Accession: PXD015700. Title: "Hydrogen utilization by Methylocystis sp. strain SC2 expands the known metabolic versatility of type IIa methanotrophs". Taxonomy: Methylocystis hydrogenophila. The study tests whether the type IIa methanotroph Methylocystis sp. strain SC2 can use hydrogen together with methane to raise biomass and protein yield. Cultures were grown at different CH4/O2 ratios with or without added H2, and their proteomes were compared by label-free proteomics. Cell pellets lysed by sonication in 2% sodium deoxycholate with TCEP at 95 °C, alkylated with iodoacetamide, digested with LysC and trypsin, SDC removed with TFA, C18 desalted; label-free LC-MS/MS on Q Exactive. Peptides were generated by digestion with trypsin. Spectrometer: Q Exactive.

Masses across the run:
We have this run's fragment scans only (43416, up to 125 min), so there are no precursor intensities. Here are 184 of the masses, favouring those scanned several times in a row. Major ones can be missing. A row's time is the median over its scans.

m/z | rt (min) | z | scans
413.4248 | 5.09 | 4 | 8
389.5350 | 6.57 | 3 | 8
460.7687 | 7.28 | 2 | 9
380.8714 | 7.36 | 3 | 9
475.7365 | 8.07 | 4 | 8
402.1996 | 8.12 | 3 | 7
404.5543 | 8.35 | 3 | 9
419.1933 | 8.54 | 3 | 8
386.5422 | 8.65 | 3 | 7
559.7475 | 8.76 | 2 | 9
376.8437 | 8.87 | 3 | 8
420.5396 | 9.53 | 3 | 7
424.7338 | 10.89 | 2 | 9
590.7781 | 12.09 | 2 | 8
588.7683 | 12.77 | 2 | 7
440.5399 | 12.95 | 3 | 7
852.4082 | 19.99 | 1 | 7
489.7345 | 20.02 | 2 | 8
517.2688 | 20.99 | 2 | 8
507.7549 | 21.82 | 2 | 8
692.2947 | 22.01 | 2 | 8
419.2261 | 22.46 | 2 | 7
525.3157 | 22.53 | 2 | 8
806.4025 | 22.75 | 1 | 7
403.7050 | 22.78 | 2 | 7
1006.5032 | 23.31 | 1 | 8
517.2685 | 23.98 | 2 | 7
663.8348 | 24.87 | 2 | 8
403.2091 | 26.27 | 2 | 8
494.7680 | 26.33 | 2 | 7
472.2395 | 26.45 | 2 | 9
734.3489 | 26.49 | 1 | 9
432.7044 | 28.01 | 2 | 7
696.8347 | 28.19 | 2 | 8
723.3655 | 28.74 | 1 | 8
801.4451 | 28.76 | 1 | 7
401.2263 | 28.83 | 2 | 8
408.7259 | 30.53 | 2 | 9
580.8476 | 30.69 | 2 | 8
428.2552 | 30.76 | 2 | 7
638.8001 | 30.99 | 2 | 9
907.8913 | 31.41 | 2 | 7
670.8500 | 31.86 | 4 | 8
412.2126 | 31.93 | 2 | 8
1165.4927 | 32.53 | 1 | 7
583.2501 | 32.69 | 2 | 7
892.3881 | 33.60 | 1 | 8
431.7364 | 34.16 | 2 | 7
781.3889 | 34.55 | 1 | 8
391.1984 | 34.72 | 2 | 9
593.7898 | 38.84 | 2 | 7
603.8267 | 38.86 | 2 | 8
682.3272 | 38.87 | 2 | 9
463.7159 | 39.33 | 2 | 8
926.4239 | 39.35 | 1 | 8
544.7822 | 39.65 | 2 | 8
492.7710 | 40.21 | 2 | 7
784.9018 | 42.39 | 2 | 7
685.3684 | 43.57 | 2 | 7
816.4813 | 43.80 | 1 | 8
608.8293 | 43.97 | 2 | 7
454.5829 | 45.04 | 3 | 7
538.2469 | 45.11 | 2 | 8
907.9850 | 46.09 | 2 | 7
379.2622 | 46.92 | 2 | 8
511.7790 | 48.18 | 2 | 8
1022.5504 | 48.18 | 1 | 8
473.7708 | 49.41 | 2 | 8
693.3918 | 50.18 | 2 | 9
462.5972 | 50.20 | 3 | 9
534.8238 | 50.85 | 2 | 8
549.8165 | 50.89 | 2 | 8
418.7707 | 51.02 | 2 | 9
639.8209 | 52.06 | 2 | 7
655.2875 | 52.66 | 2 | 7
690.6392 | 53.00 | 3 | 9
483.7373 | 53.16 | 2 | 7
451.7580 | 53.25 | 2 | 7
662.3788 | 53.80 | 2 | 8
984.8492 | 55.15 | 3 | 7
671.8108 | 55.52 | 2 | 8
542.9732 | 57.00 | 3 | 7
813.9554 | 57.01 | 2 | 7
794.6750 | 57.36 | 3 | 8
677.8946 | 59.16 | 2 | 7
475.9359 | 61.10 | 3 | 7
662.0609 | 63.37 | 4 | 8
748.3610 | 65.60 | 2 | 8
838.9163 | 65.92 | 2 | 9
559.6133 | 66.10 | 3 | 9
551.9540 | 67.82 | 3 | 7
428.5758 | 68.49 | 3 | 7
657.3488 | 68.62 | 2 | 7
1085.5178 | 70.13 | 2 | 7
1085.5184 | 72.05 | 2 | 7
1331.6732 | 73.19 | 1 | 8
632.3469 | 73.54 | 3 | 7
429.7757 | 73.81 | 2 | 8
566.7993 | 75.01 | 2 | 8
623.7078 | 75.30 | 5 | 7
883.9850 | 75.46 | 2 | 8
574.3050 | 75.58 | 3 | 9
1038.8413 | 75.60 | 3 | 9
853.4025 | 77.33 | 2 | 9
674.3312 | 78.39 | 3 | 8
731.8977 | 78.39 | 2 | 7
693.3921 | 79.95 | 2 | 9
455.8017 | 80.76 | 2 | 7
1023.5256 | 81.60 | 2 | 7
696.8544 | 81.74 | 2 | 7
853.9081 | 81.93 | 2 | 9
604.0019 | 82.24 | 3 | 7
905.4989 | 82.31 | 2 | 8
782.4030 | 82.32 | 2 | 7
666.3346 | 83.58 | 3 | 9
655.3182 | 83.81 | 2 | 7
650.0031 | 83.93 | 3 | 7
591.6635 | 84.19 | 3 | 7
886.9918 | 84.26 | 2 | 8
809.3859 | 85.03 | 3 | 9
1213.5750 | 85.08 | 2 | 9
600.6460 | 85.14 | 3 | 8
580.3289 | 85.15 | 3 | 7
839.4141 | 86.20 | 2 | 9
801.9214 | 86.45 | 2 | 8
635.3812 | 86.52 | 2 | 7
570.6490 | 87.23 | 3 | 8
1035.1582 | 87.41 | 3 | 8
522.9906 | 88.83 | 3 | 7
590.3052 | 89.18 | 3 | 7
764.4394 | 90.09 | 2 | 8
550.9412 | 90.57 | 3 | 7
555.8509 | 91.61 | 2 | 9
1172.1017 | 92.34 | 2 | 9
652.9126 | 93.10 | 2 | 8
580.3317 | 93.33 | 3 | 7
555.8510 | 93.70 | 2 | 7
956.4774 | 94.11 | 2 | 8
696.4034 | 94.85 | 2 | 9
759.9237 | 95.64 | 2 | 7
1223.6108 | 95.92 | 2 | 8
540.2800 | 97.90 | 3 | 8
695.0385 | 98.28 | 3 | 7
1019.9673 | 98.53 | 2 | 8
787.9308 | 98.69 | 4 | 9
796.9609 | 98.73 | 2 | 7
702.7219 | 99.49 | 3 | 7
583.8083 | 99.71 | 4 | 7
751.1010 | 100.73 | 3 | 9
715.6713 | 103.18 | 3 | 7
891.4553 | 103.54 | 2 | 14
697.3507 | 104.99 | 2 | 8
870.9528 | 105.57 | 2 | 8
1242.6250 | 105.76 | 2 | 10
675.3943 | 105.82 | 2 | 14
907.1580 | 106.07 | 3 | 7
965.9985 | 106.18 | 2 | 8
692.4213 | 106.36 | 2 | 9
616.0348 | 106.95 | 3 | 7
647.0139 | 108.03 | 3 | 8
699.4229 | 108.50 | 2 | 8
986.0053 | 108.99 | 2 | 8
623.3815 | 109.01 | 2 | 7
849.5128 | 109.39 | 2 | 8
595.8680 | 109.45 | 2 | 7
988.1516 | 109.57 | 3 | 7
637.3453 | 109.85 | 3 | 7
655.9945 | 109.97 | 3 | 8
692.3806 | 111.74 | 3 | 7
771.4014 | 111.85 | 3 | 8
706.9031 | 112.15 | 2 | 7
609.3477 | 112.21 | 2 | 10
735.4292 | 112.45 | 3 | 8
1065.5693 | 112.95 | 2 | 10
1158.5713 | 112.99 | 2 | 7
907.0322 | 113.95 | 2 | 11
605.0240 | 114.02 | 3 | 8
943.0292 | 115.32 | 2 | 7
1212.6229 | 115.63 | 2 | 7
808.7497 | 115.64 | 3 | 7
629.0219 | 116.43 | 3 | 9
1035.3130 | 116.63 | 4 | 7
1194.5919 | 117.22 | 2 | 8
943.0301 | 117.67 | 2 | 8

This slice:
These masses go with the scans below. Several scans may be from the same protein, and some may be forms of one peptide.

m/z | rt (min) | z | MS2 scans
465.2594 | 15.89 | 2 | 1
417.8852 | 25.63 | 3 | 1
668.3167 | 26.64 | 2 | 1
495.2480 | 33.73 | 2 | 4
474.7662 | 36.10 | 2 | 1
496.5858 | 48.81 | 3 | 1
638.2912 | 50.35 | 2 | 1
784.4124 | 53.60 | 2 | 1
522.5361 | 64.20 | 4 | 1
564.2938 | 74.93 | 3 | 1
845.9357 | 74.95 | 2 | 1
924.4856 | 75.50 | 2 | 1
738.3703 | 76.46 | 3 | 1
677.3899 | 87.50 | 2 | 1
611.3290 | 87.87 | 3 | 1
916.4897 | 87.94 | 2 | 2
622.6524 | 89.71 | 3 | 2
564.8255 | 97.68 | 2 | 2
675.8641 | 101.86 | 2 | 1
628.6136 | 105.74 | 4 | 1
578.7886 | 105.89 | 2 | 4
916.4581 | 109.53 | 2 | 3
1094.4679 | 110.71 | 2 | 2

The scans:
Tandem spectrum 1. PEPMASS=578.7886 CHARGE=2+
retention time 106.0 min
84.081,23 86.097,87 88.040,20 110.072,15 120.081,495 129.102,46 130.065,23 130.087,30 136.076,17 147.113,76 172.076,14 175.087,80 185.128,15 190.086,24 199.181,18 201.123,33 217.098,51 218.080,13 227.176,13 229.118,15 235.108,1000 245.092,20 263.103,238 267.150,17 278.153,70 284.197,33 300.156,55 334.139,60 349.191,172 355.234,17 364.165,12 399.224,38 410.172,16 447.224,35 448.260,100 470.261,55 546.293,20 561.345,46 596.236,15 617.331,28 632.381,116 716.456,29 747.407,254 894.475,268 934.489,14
Peptide: DFFDALVAMK, high, 99%
From: Methyltransferase (EHO51_08145, A0A3G8M5N3, Methylocystis rosea)
Peaks accounted for: {"Imm-K-17": 84.081, "Imm-L/I": 86.097, "a1": 88.040, "Imm-F": 120.081, "y1-18": 129.102, "y1-17": 130.087, "y1": 147.113, "int(AL)": 185.128, "a2": 235.108, "b2-18": 245.092, "b2": 263.103, "y2": 278.153, "int(ALV)": 284.197, "int(DAL)": 300.156, "int(FDA)": 334.139, "y3": 349.191, "int(ALVA)": 355.234, "int(DALV)": 399.224, "b3": 410.172, "int(FDAL)": 447.224, "y4": 448.260, "y5": 561.345, "b5": 596.236, "y6": 632.381, "y7": 747.407, "y8": 894.475}

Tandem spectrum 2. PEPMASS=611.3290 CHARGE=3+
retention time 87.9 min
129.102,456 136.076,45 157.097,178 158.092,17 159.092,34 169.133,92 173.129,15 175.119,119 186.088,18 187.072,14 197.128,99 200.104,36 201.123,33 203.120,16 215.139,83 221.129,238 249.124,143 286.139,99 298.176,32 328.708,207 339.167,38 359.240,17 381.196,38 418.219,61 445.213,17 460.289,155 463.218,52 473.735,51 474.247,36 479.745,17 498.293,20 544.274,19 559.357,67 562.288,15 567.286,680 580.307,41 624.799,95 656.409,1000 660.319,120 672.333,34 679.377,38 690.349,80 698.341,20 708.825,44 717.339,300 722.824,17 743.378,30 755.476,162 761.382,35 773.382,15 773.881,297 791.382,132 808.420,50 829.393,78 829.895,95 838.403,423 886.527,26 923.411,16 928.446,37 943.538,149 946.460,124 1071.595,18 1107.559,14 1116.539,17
Peptide: TFVDVGAAQGMVPVTIAR, high, 99%
From: Methyltransferase (EHO51_08145, A0A3G8M5N3, Methylocystis rosea)
Peaks accounted for: {"int(VG-28)": 129.102, "int(VG)": 157.097, "y1-17": 158.092, "int(VP-28)": 169.133, "int(VT-28)": 173.129, "y1": 175.119, "int(QG)": 186.088, "int(VP)": 197.128, "int(AQ)": 200.104, "int(VT)": 201.123, "int(TI)": 215.139, "a2": 221.129, "b2": 249.124, "int(PVT)": 298.176, "y6(2+)": 328.708, "y3": 359.240, "b4-18": 445.213, "y4": 460.289, "b4": 463.218, "b5-18": 544.274, "y5": 559.357, "b5": 562.288, "y6": 656.409, "b7-18": 672.333, "b7": 690.349, "b8-18": 743.378, "y7": 755.476, "b8": 761.382, "y8": 886.527, "b10-18": 928.446, "y9": 943.538, "b10": 946.460, "y10": 1071.595}

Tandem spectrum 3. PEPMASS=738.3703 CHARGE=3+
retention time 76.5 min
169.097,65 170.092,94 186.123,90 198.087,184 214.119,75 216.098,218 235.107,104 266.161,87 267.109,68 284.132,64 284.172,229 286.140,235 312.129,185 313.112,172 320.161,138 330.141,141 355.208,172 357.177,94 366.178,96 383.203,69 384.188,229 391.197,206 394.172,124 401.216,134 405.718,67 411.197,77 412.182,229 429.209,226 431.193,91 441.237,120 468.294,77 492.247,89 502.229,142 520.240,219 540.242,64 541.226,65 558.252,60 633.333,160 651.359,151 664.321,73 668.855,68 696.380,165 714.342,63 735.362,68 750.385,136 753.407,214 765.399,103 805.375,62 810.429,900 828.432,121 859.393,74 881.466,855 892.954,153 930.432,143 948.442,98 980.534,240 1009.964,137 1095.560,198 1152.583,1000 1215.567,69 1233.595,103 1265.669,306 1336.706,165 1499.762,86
Peptide: none found

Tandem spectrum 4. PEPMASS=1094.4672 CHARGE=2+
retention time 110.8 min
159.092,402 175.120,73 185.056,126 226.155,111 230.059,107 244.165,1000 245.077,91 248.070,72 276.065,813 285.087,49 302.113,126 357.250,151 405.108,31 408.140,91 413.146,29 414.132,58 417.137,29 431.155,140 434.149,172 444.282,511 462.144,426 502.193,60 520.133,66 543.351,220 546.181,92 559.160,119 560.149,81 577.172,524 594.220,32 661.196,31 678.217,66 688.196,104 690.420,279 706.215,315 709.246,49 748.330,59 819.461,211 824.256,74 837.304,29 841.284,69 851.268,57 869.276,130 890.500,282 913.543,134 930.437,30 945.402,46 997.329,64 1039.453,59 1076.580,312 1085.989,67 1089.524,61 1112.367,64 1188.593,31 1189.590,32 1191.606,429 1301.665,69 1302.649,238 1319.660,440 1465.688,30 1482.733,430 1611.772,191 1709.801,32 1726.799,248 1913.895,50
Peptide: no reliable match

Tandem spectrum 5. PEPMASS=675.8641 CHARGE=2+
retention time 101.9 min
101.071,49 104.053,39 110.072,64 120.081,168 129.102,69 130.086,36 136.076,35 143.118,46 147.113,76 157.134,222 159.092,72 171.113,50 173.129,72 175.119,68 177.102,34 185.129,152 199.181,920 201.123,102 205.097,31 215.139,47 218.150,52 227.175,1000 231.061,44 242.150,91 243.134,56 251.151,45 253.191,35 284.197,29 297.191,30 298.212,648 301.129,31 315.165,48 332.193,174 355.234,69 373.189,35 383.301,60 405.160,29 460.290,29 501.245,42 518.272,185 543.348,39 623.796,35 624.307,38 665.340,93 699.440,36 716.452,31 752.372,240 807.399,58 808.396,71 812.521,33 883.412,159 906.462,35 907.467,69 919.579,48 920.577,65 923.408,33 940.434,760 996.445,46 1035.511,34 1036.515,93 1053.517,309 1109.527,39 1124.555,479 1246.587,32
Peptide: LLALGMSFWNAK, high, 99%
From: Methyltransferase (EHO51_08145, A0A3G8M5N3, Methylocystis rosea)
Peaks accounted for: {"Imm-M": 104.053, "Imm-F": 120.081, "y1-18": 129.102, "y1-17": 130.086, "int(LG-28)": 143.118, "y1": 147.113, "int(LA-28)": 157.134, "Imm-W": 159.092, "int(LG)": 171.113, "int(LA)": 185.129, "a2": 199.181, "y2-17": 201.123, "y2": 218.150, "b2": 227.175, "int(ALG)": 242.150, "b3": 298.212, "int(WN)": 301.129, "y3-17": 315.165, "y3": 332.193, "int(LALG)": 355.234, "int(ALGM)": 373.189, "y4-17": 501.245, "y4": 518.272, "y5": 665.340, "y6": 752.372, "y7": 883.412, "y8-17": 923.408, "y8": 940.434, "y9-18": 1035.511, "y9": 1053.517, "y10": 1124.555}

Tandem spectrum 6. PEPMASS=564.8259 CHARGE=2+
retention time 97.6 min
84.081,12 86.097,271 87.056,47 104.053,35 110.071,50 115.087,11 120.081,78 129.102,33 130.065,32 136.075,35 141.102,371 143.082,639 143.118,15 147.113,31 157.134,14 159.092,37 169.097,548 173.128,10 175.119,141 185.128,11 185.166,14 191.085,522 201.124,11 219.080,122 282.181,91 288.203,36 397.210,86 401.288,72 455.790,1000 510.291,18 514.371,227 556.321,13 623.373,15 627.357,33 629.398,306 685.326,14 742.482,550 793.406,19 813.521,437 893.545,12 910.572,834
Peptide: SMPALDLLIR, high, 99%
From: HlyC/CorC family transporter (F7D13_02580, A0ABX6EED1, Methylocystis rosea)
Peaks accounted for: {"Imm-L/I": 86.097, "Imm-M": 104.053, "int(PA-28)": 141.102, "int(AL-28)": 157.134, "int(PA)": 169.097, "y1": 175.119, "int(AL)": 185.128, "a2": 191.085, "b2": 219.080, "int(PAL)": 282.181, "y2": 288.203, "int(PALD)": 397.210, "y3": 401.288, "y8(2+)": 455.790, "int(PALDL)": 510.291, "y4": 514.371, "int(PALDLL)": 623.373, "y5": 629.398, "y6": 742.482, "y7": 813.521, "y8-17": 893.545, "y8": 910.572}

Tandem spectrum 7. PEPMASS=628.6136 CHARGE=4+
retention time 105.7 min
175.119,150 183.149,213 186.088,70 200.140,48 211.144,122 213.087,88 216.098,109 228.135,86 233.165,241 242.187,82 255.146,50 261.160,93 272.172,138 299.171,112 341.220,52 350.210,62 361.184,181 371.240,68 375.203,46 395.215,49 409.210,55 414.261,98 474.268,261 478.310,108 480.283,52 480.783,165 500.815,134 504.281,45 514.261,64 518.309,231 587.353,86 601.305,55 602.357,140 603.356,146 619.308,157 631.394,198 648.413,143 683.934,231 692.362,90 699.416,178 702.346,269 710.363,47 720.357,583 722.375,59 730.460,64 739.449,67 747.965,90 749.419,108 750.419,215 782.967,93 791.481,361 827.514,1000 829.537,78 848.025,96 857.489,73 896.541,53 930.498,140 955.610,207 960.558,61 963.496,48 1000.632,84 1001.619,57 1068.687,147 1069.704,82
Peptide: KIDFDTPLSQANLLKPVLFVPR, high, 99%
From: HlyC/CorC family transporter (F7D13_02580, A0ABX6EED1, Methylocystis rosea)
Peaks accounted for: {"y1": 175.119, "int(PL-28)": 183.149, "int(AN)": 186.088, "int(NL-28)": 200.140, "int(PL)": 211.144, "int(SQ)": 216.098, "int(NL)": 228.135, "int(LF-28)": 233.165, "b2": 242.187, "y2-17": 255.146, "int(LF)": 261.160, "y2": 272.172, "int(ANL)": 299.171, "int(NLL)": 341.220, "y3": 371.240, "b7(2+)": 409.210, "y7(2+)": 414.261, "y8(2+)": 478.310, "b4": 504.281, "y4": 518.309, "b5-18": 601.305, "b5": 619.308, "y5": 631.394, "y11(2+)": 648.413, "y12(2+)": 683.934, "a6": 692.362, "b6-18": 702.346, "b6": 720.357, "b13(2+)": 722.375, "y6": 730.460, "y13-17(2+)": 739.449, "y13(2+)": 747.965, "y14-17(2+)": 782.967, "y14(2+)": 791.481, "y7": 827.514, "y15(2+)": 848.025, "y16(2+)": 896.541, "b8": 930.498, "y8": 955.610, "y9": 1068.687}

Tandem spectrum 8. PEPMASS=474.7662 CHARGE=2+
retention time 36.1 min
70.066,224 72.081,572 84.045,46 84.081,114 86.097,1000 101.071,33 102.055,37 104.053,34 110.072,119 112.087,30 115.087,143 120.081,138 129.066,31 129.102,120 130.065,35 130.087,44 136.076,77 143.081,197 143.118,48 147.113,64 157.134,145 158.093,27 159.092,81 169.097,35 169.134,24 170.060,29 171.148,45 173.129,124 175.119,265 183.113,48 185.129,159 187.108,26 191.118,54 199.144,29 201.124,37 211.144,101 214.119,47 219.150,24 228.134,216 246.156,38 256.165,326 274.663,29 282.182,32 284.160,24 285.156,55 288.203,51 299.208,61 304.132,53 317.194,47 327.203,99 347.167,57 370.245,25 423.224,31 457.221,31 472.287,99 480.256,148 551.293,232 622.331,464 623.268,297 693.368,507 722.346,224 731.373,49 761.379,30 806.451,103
Peptide: AALAAAYAAR, high, 99%
From: L,D-transpeptidase family protein (F7D13_11850, A0ABX6EJN4, Methylocystis rosea)
Peaks accounted for: {"Imm-L/I": 86.097, "Imm-R-17": 112.087, "a2": 115.087, "Imm-Y": 136.076, "b2": 143.081, "int(AL-28)": 157.134, "y1-17": 158.093, "y1": 175.119, "int(AL)": 185.129, "int(AAA)": 214.119, "y2": 246.156, "b3": 256.165, "a4": 299.208, "y3": 317.194, "b4": 327.203, "y4": 480.256, "y5": 551.293, "y6": 622.331, "y7": 693.368, "y8": 806.451}

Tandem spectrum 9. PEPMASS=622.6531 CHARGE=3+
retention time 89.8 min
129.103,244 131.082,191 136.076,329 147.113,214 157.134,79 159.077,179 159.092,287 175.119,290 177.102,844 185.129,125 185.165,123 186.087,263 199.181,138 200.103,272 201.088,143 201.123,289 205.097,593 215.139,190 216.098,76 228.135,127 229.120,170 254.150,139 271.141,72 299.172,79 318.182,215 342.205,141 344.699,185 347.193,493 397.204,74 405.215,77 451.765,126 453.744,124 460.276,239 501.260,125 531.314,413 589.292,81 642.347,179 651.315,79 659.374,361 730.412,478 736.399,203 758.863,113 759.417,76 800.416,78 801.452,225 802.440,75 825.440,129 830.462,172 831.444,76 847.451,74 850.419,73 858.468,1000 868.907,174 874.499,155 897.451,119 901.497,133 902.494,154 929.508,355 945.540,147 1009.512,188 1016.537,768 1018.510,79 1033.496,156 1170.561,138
Peptide: unassigned

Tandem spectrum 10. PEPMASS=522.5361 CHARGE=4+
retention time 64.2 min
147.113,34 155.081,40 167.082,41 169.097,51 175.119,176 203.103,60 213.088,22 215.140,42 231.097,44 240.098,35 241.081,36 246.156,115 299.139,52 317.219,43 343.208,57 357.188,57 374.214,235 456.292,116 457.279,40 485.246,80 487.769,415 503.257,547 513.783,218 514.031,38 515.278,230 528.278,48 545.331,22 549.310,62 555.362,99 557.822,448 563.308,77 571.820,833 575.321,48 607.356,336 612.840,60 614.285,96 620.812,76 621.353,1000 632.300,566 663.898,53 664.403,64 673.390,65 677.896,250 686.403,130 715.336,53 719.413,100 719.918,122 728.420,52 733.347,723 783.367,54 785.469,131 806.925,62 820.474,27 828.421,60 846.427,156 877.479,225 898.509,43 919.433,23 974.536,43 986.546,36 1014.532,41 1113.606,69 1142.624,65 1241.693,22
Peptide: unknown
Several fragments fit a peptide of similar m/z: QMVMVLAPR, charge 2, m/z 522.79; its peaks: y1 175.119, y3 343.208, y4 456.292, y5 555.362, y6 686.403, y7 785.469

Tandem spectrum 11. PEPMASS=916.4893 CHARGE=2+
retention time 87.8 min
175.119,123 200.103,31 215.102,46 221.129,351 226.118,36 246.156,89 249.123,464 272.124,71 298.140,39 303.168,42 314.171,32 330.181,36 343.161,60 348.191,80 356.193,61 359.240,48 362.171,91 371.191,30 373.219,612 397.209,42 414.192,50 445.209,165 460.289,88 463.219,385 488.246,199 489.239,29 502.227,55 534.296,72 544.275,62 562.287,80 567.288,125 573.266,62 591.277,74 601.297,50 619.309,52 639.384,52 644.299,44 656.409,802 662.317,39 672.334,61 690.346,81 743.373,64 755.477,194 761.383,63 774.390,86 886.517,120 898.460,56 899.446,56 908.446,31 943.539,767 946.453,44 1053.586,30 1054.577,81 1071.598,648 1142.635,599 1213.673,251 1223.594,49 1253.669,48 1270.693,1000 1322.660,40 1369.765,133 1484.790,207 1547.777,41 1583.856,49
Same neutral mass as scan 2, in a different charge state and at about the same time. The peaks in common include that scan's y1, y3, y4, y6, y7, y8, y9 and y10.
Peptide: TFVDVGAAQGMVPVTIAR, high, 99%
From: Methyltransferase (EHO51_08145, A0A3G8M5N3, Methylocystis rosea)
Peaks accounted for: {"y1": 175.119, "int(AQ)": 200.103, "int(VD)": 215.102, "a2": 221.129, "y2": 246.156, "b2": 249.123, "int(DVG)": 272.124, "int(VDV)": 314.171, "b3-18": 330.181, "int(DVGA)": 343.161, "b3": 348.191, "y3": 359.240, "int(FVD)": 362.171, "int(VDVG)": 371.191, "b4-18": 445.209, "y4": 460.289, "b4": 463.219, "a5": 534.296, "b5-18": 544.275, "b5": 562.287, "b6-18": 601.297, "b6": 619.309, "y6-17": 639.384, "y6": 656.409, "b7-18": 672.334, "b7": 690.346, "b8-18": 743.373, "y7": 755.477, "b8": 761.383, "y8": 886.517, "y9": 943.539, "y10-18": 1053.586, "y10-17": 1054.577, "y10": 1071.598, "y11": 1142.635, "y12": 1213.673, "y13-17": 1253.669, "y13": 1270.693, "y14": 1369.765, "y15": 1484.790, "y16": 1583.856}

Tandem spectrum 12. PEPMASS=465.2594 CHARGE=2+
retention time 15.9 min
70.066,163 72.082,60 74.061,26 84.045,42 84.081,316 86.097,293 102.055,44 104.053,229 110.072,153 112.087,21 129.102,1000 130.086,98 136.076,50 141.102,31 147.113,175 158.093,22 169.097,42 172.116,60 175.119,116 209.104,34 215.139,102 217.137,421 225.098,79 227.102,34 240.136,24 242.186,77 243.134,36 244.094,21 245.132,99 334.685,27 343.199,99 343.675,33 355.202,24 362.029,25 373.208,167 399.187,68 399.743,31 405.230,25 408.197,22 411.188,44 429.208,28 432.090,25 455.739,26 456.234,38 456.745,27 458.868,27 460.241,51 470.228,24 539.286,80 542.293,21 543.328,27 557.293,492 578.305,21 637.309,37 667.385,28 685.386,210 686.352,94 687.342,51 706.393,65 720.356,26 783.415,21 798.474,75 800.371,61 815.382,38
Peptide: MLKPSPEK, high, 99%
From: Methyltransferase (EHO51_08145, A0A3G8M5N3, Methylocystis rosea)
Peaks accounted for: {"Imm-P": 70.066, "Imm-E-18": 84.045, "Imm-K-17": 84.081, "Imm-L/I": 86.097, "Imm-E": 102.055, "Imm-M": 104.053, "y1-18": 129.102, "y1-17": 130.086, "y1": 147.113, "a2": 217.137, "int(PE)": 227.102, "int(LK)": 242.186, "b2": 245.132, "y6-17(2+)": 334.685, "y6(2+)": 343.199, "y3-18": 355.202, "y3": 373.208, "y7(2+)": 399.743, "int(PSPE)": 411.188, "precursor-17(2+)": 456.745, "y4": 460.241, "y5-18": 539.286, "y5": 557.293, "y6-18": 667.385, "y6": 685.386, "b7": 783.415, "y7": 798.474}

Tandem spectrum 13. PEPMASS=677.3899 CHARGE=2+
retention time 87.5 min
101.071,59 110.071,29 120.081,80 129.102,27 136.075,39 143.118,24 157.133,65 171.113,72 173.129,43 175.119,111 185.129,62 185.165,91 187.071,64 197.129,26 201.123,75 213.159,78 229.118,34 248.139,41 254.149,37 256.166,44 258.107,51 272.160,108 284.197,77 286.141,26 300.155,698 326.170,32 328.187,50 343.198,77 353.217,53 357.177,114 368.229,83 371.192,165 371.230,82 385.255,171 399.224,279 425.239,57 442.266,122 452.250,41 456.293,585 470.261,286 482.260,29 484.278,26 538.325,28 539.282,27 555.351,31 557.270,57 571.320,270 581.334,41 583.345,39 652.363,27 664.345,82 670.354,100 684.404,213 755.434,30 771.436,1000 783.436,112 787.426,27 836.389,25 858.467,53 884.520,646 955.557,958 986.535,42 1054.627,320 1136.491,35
Peptide: ADIVAISLDAPLR, high, 99%
From: HlyC/CorC family transporter (F7D13_02580, A0ABX6EED1, Methylocystis rosea)
Peaks accounted for: {"int(VA-28)": 143.118, "int(AI-28)": 157.133, "int(VA)": 171.113, "int(IS-28)": 173.129, "y1": 175.119, "int(AI)": 185.129, "int(IV-28)": 185.165, "b2": 187.071, "int(IS)": 201.123, "int(IV)": 213.159, "int(DI)": 229.118, "a3": 272.160, "int(IVA)": 284.197, "b3": 300.155, "int(DIV)": 328.187, "y3-17": 368.229, "a4": 371.230, "y3": 385.255, "b4": 399.224, "a5": 442.266, "b5-18": 452.250, "y4": 456.293, "b5": 470.261, "a6": 555.351, "y5": 571.320, "b6": 583.345, "b7-18": 652.363, "y6": 684.404, "y7": 771.436, "y8": 884.520, "y9": 955.557, "y10": 1054.627}

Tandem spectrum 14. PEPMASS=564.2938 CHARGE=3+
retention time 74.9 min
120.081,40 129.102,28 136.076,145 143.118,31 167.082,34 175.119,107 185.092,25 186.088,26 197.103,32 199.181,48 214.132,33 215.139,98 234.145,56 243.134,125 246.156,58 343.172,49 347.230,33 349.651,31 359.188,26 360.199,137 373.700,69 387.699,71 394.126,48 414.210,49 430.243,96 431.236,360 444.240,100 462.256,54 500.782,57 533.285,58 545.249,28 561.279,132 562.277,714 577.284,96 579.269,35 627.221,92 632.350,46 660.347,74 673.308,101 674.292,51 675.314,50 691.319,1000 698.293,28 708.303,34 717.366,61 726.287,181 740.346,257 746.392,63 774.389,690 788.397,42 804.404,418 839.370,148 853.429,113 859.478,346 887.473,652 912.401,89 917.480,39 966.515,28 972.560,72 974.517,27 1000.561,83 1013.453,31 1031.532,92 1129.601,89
Peptide: GRPSYVGGLLEMANAR, high, 99%
From: Methyltransferase (EHO51_08145, A0A3G8M5N3, Methylocystis rosea)
Peaks accounted for: {"Imm-Y": 136.076, "int(PS-18)": 167.082, "y1": 175.119, "int(PS)": 185.092, "int(AN)": 186.088, "b2-17": 197.103, "b2": 214.132, "int(LE-28)": 215.139, "int(LE)": 243.134, "y2": 246.156, "y3-17": 343.172, "b7(2+)": 359.188, "y3": 360.199, "b8(2+)": 387.699, "y4-17": 414.210, "y4": 431.236, "b9(2+)": 444.240, "b10(2+)": 500.782, "a5": 533.285, "y5-17": 545.249, "b5": 561.279, "y5": 562.277, "a6": 632.350, "b6": 660.347, "y6-18": 673.308, "y6-17": 674.292, "y6": 691.319, "b7": 717.366, "a8": 746.392, "b8": 774.389, "y7": 804.404, "a9": 859.478, "b9": 887.473, "y8": 917.480, "a10": 972.560, "y9": 974.517, "b10": 1000.561, "y10": 1031.532, "b11": 1129.601}

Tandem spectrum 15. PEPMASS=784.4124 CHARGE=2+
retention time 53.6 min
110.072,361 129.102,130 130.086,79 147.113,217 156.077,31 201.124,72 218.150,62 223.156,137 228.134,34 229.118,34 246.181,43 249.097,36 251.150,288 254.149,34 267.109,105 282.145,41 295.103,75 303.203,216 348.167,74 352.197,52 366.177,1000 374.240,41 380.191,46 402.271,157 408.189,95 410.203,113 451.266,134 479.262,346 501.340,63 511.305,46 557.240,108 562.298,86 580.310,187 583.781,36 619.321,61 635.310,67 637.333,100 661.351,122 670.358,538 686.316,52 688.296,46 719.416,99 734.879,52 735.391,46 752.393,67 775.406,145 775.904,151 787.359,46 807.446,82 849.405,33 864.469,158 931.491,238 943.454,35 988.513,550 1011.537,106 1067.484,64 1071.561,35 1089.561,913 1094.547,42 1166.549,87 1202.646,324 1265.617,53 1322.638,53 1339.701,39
Peptide: VEHLTGPDSMVVGVK, high, 99%
From: Methyltransferase (EHO51_08145, A0A3G8M5N3, Methylocystis rosea)
Peaks accounted for: {"Imm-H": 110.072, "y1-18": 129.102, "y1-17": 130.086, "y1": 147.113, "a2": 201.124, "int(HL-28)": 223.156, "b2": 229.118, "y2": 246.181, "int(EH-18)": 249.097, "int(HL)": 251.150, "int(EH)": 267.109, "y3": 303.203, "b3-18": 348.167, "int(HLT)": 352.197, "b3": 366.177, "int(EHL)": 380.191, "y4": 402.271, "a4": 451.266, "b4": 479.262, "y5": 501.340, "b5-18": 562.298, "b5": 580.310, "b11(2+)": 583.781, "b6-18": 619.321, "b6": 637.333, "y13-18(2+)": 661.351, "y13(2+)": 670.358, "y7": 719.416, "y14(2+)": 734.879, "precursor-18(2+)": 775.406, "precursor-17(2+)": 775.904, "b8": 849.405, "y9": 931.491, "y10": 988.513, "b10": 1067.484, "y11": 1089.561, "b11": 1166.549, "y12": 1202.646, "b12": 1265.617, "b13": 1322.638, "y13": 1339.701}

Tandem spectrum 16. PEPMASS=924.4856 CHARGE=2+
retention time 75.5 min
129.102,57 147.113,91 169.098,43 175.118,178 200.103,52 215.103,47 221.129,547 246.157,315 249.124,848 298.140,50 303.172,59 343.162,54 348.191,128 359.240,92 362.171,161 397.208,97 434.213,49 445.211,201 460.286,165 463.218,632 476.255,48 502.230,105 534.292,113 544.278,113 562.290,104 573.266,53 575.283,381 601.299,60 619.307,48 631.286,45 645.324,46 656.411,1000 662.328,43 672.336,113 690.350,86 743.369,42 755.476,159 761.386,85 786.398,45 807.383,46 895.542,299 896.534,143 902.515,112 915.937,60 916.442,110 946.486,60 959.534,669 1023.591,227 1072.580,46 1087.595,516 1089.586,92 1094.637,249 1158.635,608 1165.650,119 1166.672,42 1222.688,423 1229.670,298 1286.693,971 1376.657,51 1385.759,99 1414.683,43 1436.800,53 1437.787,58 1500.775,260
Against scan 2, the neutral mass is about 15.99 Da heavier. Recurring here: scan 2's b5, b7, b8, y1, y3, y4, y6 and y7. Moved by the same mass: scan 2's y8 to 902.515, y9 to 959.534, y10 to 1087.595.
Peptide: TFVDVGAAQGM(+15.99)VPVTIAR, high, 99%
From: Methyltransferase (EHO51_08145, A0A3G8M5N3, Methylocystis rosea)
Peaks accounted for: {"y1": 175.118, "int(AQ)": 200.103, "int(VD)": 215.103, "a2": 221.129, "y2": 246.157, "b2": 249.124, "int(DVGA)": 343.162, "b3": 348.191, "y3": 359.240, "int(FVD)": 362.171, "b4-18": 445.211, "y4": 460.286, "b4": 463.218, "a5": 534.292, "b5-18": 544.278, "b5": 562.290, "b6-18": 601.299, "b6": 619.307, "y6": 656.411, "b7-18": 672.336, "b7": 690.350, "b8-18": 743.369, "y7": 755.476, "b8": 761.386, "y9-64": 895.542, "y8": 902.515, "y9": 959.534, "y10-64": 1023.591, "y10": 1087.595, "y11-64": 1094.637, "y11": 1158.635, "y13-64": 1222.688, "y12": 1229.670, "y13": 1286.693, "y14": 1385.759, "y15": 1500.775}

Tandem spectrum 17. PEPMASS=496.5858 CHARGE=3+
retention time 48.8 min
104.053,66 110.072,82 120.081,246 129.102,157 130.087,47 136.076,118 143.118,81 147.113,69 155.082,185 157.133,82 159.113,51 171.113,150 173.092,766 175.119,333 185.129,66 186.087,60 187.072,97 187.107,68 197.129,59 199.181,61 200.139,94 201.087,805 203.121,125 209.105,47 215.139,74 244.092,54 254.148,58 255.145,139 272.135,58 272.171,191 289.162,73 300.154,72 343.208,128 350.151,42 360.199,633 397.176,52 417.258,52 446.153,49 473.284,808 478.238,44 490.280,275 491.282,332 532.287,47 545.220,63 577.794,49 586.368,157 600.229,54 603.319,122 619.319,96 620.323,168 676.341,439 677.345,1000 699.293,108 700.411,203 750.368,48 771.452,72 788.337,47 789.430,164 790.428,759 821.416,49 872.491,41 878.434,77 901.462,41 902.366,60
Peptide: none found
Several fragments fit a peptide of similar m/z: AELGEFAPR, charge 2, m/z 495.26; its peaks: y1 175.119, b2 201.087, y2 272.171, y3 343.208, y4 490.280, y5 619.319, y6 676.341, y7 789.430

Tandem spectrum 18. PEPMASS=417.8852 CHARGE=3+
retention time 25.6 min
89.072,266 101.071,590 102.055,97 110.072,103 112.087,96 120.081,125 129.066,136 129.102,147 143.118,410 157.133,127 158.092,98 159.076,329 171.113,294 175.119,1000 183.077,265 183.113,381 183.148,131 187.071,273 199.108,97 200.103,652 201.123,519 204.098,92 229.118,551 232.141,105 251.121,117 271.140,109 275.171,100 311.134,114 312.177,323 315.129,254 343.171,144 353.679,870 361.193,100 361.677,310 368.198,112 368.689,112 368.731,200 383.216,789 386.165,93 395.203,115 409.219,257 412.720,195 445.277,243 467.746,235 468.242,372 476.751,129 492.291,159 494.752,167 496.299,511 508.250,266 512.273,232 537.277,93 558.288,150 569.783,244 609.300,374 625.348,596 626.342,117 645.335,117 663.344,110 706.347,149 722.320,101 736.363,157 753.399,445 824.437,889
Peptide: unidentified

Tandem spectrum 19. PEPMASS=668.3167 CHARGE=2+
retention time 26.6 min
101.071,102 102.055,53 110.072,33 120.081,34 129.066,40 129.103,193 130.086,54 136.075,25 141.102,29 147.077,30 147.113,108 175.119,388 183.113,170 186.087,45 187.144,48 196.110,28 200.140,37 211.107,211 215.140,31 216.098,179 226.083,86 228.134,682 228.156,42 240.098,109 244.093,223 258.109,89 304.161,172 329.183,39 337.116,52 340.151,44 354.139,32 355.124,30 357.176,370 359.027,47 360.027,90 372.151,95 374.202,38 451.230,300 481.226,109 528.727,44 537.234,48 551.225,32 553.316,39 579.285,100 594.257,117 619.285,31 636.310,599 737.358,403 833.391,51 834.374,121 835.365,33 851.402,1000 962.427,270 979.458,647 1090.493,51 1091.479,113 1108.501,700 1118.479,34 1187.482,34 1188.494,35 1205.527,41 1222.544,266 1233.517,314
Peptide: INEQNTGQFER, high, 99%
From: Fe-S cluster assembly protein SufB (sufB, A0A3G8M6M4, Methylocystis rosea)
Peaks accounted for: {"Imm-Q": 101.071, "Imm-E": 102.055, "Imm-F": 120.081, "y1": 175.119, "int(GQ)": 186.087, "a2": 200.140, "b2-17": 211.107, "int(NT)": 216.098, "int(NE-18)": 226.083, "b2": 228.134, "int(EQ-18)": 240.098, "int(NE)": 244.093, "int(EQ)": 258.109, "y2": 304.161, "a3": 329.183, "b3-17": 340.151, "int(NEQ-18)": 354.139, "b3": 357.176, "int(NEQ)": 372.151, "y3": 451.230, "y8-18(2+)": 481.226, "y4": 579.285, "y5-17": 619.285, "y5": 636.310, "y6": 737.358, "y7-18": 833.391, "y7-17": 834.374, "y7": 851.402, "y8-17": 962.427, "y8": 979.458, "y9-18": 1090.493, "y9-17": 1091.479, "y9": 1108.501, "y10-17": 1205.527, "y10": 1222.544}

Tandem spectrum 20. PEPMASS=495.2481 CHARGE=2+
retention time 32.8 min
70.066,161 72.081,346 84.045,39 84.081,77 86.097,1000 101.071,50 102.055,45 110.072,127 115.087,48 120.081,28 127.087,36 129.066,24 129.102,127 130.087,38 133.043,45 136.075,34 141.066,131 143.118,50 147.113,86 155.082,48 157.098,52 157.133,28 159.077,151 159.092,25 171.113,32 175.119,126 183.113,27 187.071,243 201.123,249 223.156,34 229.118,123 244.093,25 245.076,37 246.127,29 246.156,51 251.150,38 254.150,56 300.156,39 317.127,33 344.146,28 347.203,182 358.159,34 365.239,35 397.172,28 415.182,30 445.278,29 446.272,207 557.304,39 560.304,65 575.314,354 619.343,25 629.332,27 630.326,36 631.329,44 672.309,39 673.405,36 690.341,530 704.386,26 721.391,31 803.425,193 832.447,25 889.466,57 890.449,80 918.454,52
Peptide: ADLDEVTAR, high, 99%
From: HlyC/CorC family transporter (F7D13_02580, A0ABX6EED1, Methylocystis rosea)
Peaks accounted for: {"Imm-V": 72.081, "Imm-E-18": 84.045, "Imm-L/I": 86.097, "Imm-E": 102.055, "a2": 159.077, "y1": 175.119, "int(VT-18)": 183.113, "b2": 187.071, "int(VT)": 201.123, "int(DL)": 229.118, "int(DE)": 245.076, "y2": 246.156, "b3": 300.156, "int(DLD)": 344.146, "y3": 347.203, "int(LDE)": 358.159, "b4-18": 397.172, "b4": 415.182, "y4": 446.272, "y5-18": 557.304, "y5": 575.314, "y6": 690.341, "y7": 803.425, "y8": 918.454}

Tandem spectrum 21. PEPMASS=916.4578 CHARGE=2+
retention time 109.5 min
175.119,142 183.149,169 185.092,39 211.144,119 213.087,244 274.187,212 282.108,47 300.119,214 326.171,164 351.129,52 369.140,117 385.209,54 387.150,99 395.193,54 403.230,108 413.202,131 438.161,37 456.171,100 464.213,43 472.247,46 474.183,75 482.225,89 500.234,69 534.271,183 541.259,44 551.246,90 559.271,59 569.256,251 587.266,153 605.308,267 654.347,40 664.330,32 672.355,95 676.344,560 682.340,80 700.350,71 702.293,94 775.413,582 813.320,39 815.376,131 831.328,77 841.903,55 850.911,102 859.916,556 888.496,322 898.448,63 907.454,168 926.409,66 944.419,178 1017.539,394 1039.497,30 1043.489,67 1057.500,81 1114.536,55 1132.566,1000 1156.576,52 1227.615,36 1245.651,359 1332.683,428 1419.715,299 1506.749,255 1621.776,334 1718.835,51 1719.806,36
Peptide: unidentified

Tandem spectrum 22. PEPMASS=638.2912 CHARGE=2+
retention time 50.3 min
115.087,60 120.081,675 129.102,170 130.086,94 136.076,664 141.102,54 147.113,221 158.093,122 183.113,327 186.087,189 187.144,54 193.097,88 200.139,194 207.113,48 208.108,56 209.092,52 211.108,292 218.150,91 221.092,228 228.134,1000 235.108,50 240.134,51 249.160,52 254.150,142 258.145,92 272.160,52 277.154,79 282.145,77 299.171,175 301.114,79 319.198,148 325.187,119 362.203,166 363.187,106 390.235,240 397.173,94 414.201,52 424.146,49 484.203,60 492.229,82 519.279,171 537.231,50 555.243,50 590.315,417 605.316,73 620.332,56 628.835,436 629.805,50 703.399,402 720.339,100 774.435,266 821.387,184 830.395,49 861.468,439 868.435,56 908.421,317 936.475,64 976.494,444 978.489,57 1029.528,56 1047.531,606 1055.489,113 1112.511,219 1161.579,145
Peptide: YGFSTDIESEK, high, 99%
From: Fe-S cluster assembly protein SufB (sufB, A0A3G8M6M4, Methylocystis rosea)
Peaks accounted for: {"Imm-F": 120.081, "y1-18": 129.102, "y1-17": 130.086, "Imm-Y": 136.076, "y1": 147.113, "a2": 193.097, "b2": 221.092, "y2-18": 258.145, "y3": 363.187, "y4": 492.229, "y5": 605.316, "y6": 720.339, "y7": 821.387, "y8": 908.421, "y9": 1055.489, "y10": 1112.511}

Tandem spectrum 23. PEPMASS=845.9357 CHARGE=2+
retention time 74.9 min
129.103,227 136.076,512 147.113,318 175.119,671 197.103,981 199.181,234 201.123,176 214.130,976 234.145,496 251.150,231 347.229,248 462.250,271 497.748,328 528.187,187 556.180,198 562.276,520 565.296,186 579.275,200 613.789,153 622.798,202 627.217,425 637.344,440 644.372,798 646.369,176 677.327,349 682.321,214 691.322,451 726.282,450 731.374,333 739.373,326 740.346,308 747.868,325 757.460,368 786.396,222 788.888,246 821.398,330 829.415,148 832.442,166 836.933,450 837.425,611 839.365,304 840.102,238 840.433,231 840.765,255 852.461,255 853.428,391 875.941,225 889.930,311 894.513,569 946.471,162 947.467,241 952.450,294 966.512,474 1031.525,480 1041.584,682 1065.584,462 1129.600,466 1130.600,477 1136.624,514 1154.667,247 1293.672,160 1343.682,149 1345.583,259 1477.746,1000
The same neutral mass as scan 14, at another charge and at about the same time. Shared peaks include scan 14's b2, b11, y1, y5, y6 and y10.
Peptide: GRPSYVGGLLEMANAR, fairly high, 90%
From: Methyltransferase (EHO51_08145, A0A3G8M5N3, Methylocystis rosea)
Peaks accounted for: {"Imm-Y": 136.076, "y1": 175.119, "b2-17": 197.103, "b2": 214.130, "y5": 562.276, "y6": 691.322, "y14(2+)": 739.373, "y7-18": 786.396, "precursor-18(2+)": 836.933, "precursor-17(2+)": 837.425, "y10": 1031.525, "b11": 1129.600, "y11": 1130.600, "y12": 1293.672, "y14": 1477.746}

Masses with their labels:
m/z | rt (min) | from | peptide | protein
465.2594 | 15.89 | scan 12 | MLKPSPEK | Methyltransferase (A0A3G8M5N3)
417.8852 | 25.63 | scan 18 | unlabelled | -
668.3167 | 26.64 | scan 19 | INEQNTGQFER | sufB
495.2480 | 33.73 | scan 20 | ADLDEVTAR | HlyC/CorC family transporter (A0ABX6EED1)
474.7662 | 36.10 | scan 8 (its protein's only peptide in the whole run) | AALAAAYAAR | L,D-transpeptidase family protein (A0ABX6EJN4) (rests on one peptide)
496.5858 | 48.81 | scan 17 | unlabelled | -
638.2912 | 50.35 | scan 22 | YGFSTDIESEK | sufB
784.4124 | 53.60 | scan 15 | VEHLTGPDSMVVGVK | Methyltransferase (A0A3G8M5N3)
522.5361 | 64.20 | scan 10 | unlabelled | -
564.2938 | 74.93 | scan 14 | GRPSYVGGLLEMANAR | Methyltransferase (A0A3G8M5N3)
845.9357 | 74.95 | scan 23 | GRPSYVGGLLEMANAR | Methyltransferase (A0A3G8M5N3)
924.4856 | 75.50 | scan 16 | TFVDVGAAQGM(+15.99)VPVTIAR | Methyltransferase (A0A3G8M5N3)
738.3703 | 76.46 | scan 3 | unlabelled | -
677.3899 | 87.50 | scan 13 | ADIVAISLDAPLR | HlyC/CorC family transporter (A0ABX6EED1)
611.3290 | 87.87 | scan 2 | TFVDVGAAQGMVPVTIAR | Methyltransferase (A0A3G8M5N3)
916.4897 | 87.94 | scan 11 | TFVDVGAAQGMVPVTIAR | Methyltransferase (A0A3G8M5N3)
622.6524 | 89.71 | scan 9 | unlabelled | -
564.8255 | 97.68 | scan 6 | SMPALDLLIR | HlyC/CorC family transporter (A0ABX6EED1)
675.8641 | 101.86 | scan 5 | LLALGMSFWNAK | Methyltransferase (A0A3G8M5N3)
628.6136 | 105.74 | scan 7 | KIDFDTPLSQANLLKPVLFVPR | HlyC/CorC family transporter (A0ABX6EED1)
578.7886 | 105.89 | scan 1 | DFFDALVAMK | Methyltransferase (A0A3G8M5N3)
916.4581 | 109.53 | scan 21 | unlabelled | -
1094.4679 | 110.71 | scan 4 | unlabelled | -

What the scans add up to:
- Scans 1, 2, 5, 11, 12, 14, 15, 16 and 23: 6 peptides of Methyltransferase (EHO51_08145, A0A3G8M5N3, Methylocystis rosea). These scans cover residues 1-20, 57-66, 89-104, 171-188 and 322-336 of its 336 residues.
- Scans 6, 7, 13 and 20: 4 peptides of HlyC/CorC family transporter (F7D13_02580, A0ABX6EED1, Methylocystis rosea). These scans cover residues 82-94, 150-181 and 242-250 of its 315 residues.
- Scans 19 and 22: 2 peptides of Fe-S cluster assembly protein SufB (sufB, A0A3G8M6M4, Methylocystis rosea). These scans cover residues 21-31 and 220-230 of its 489 residues.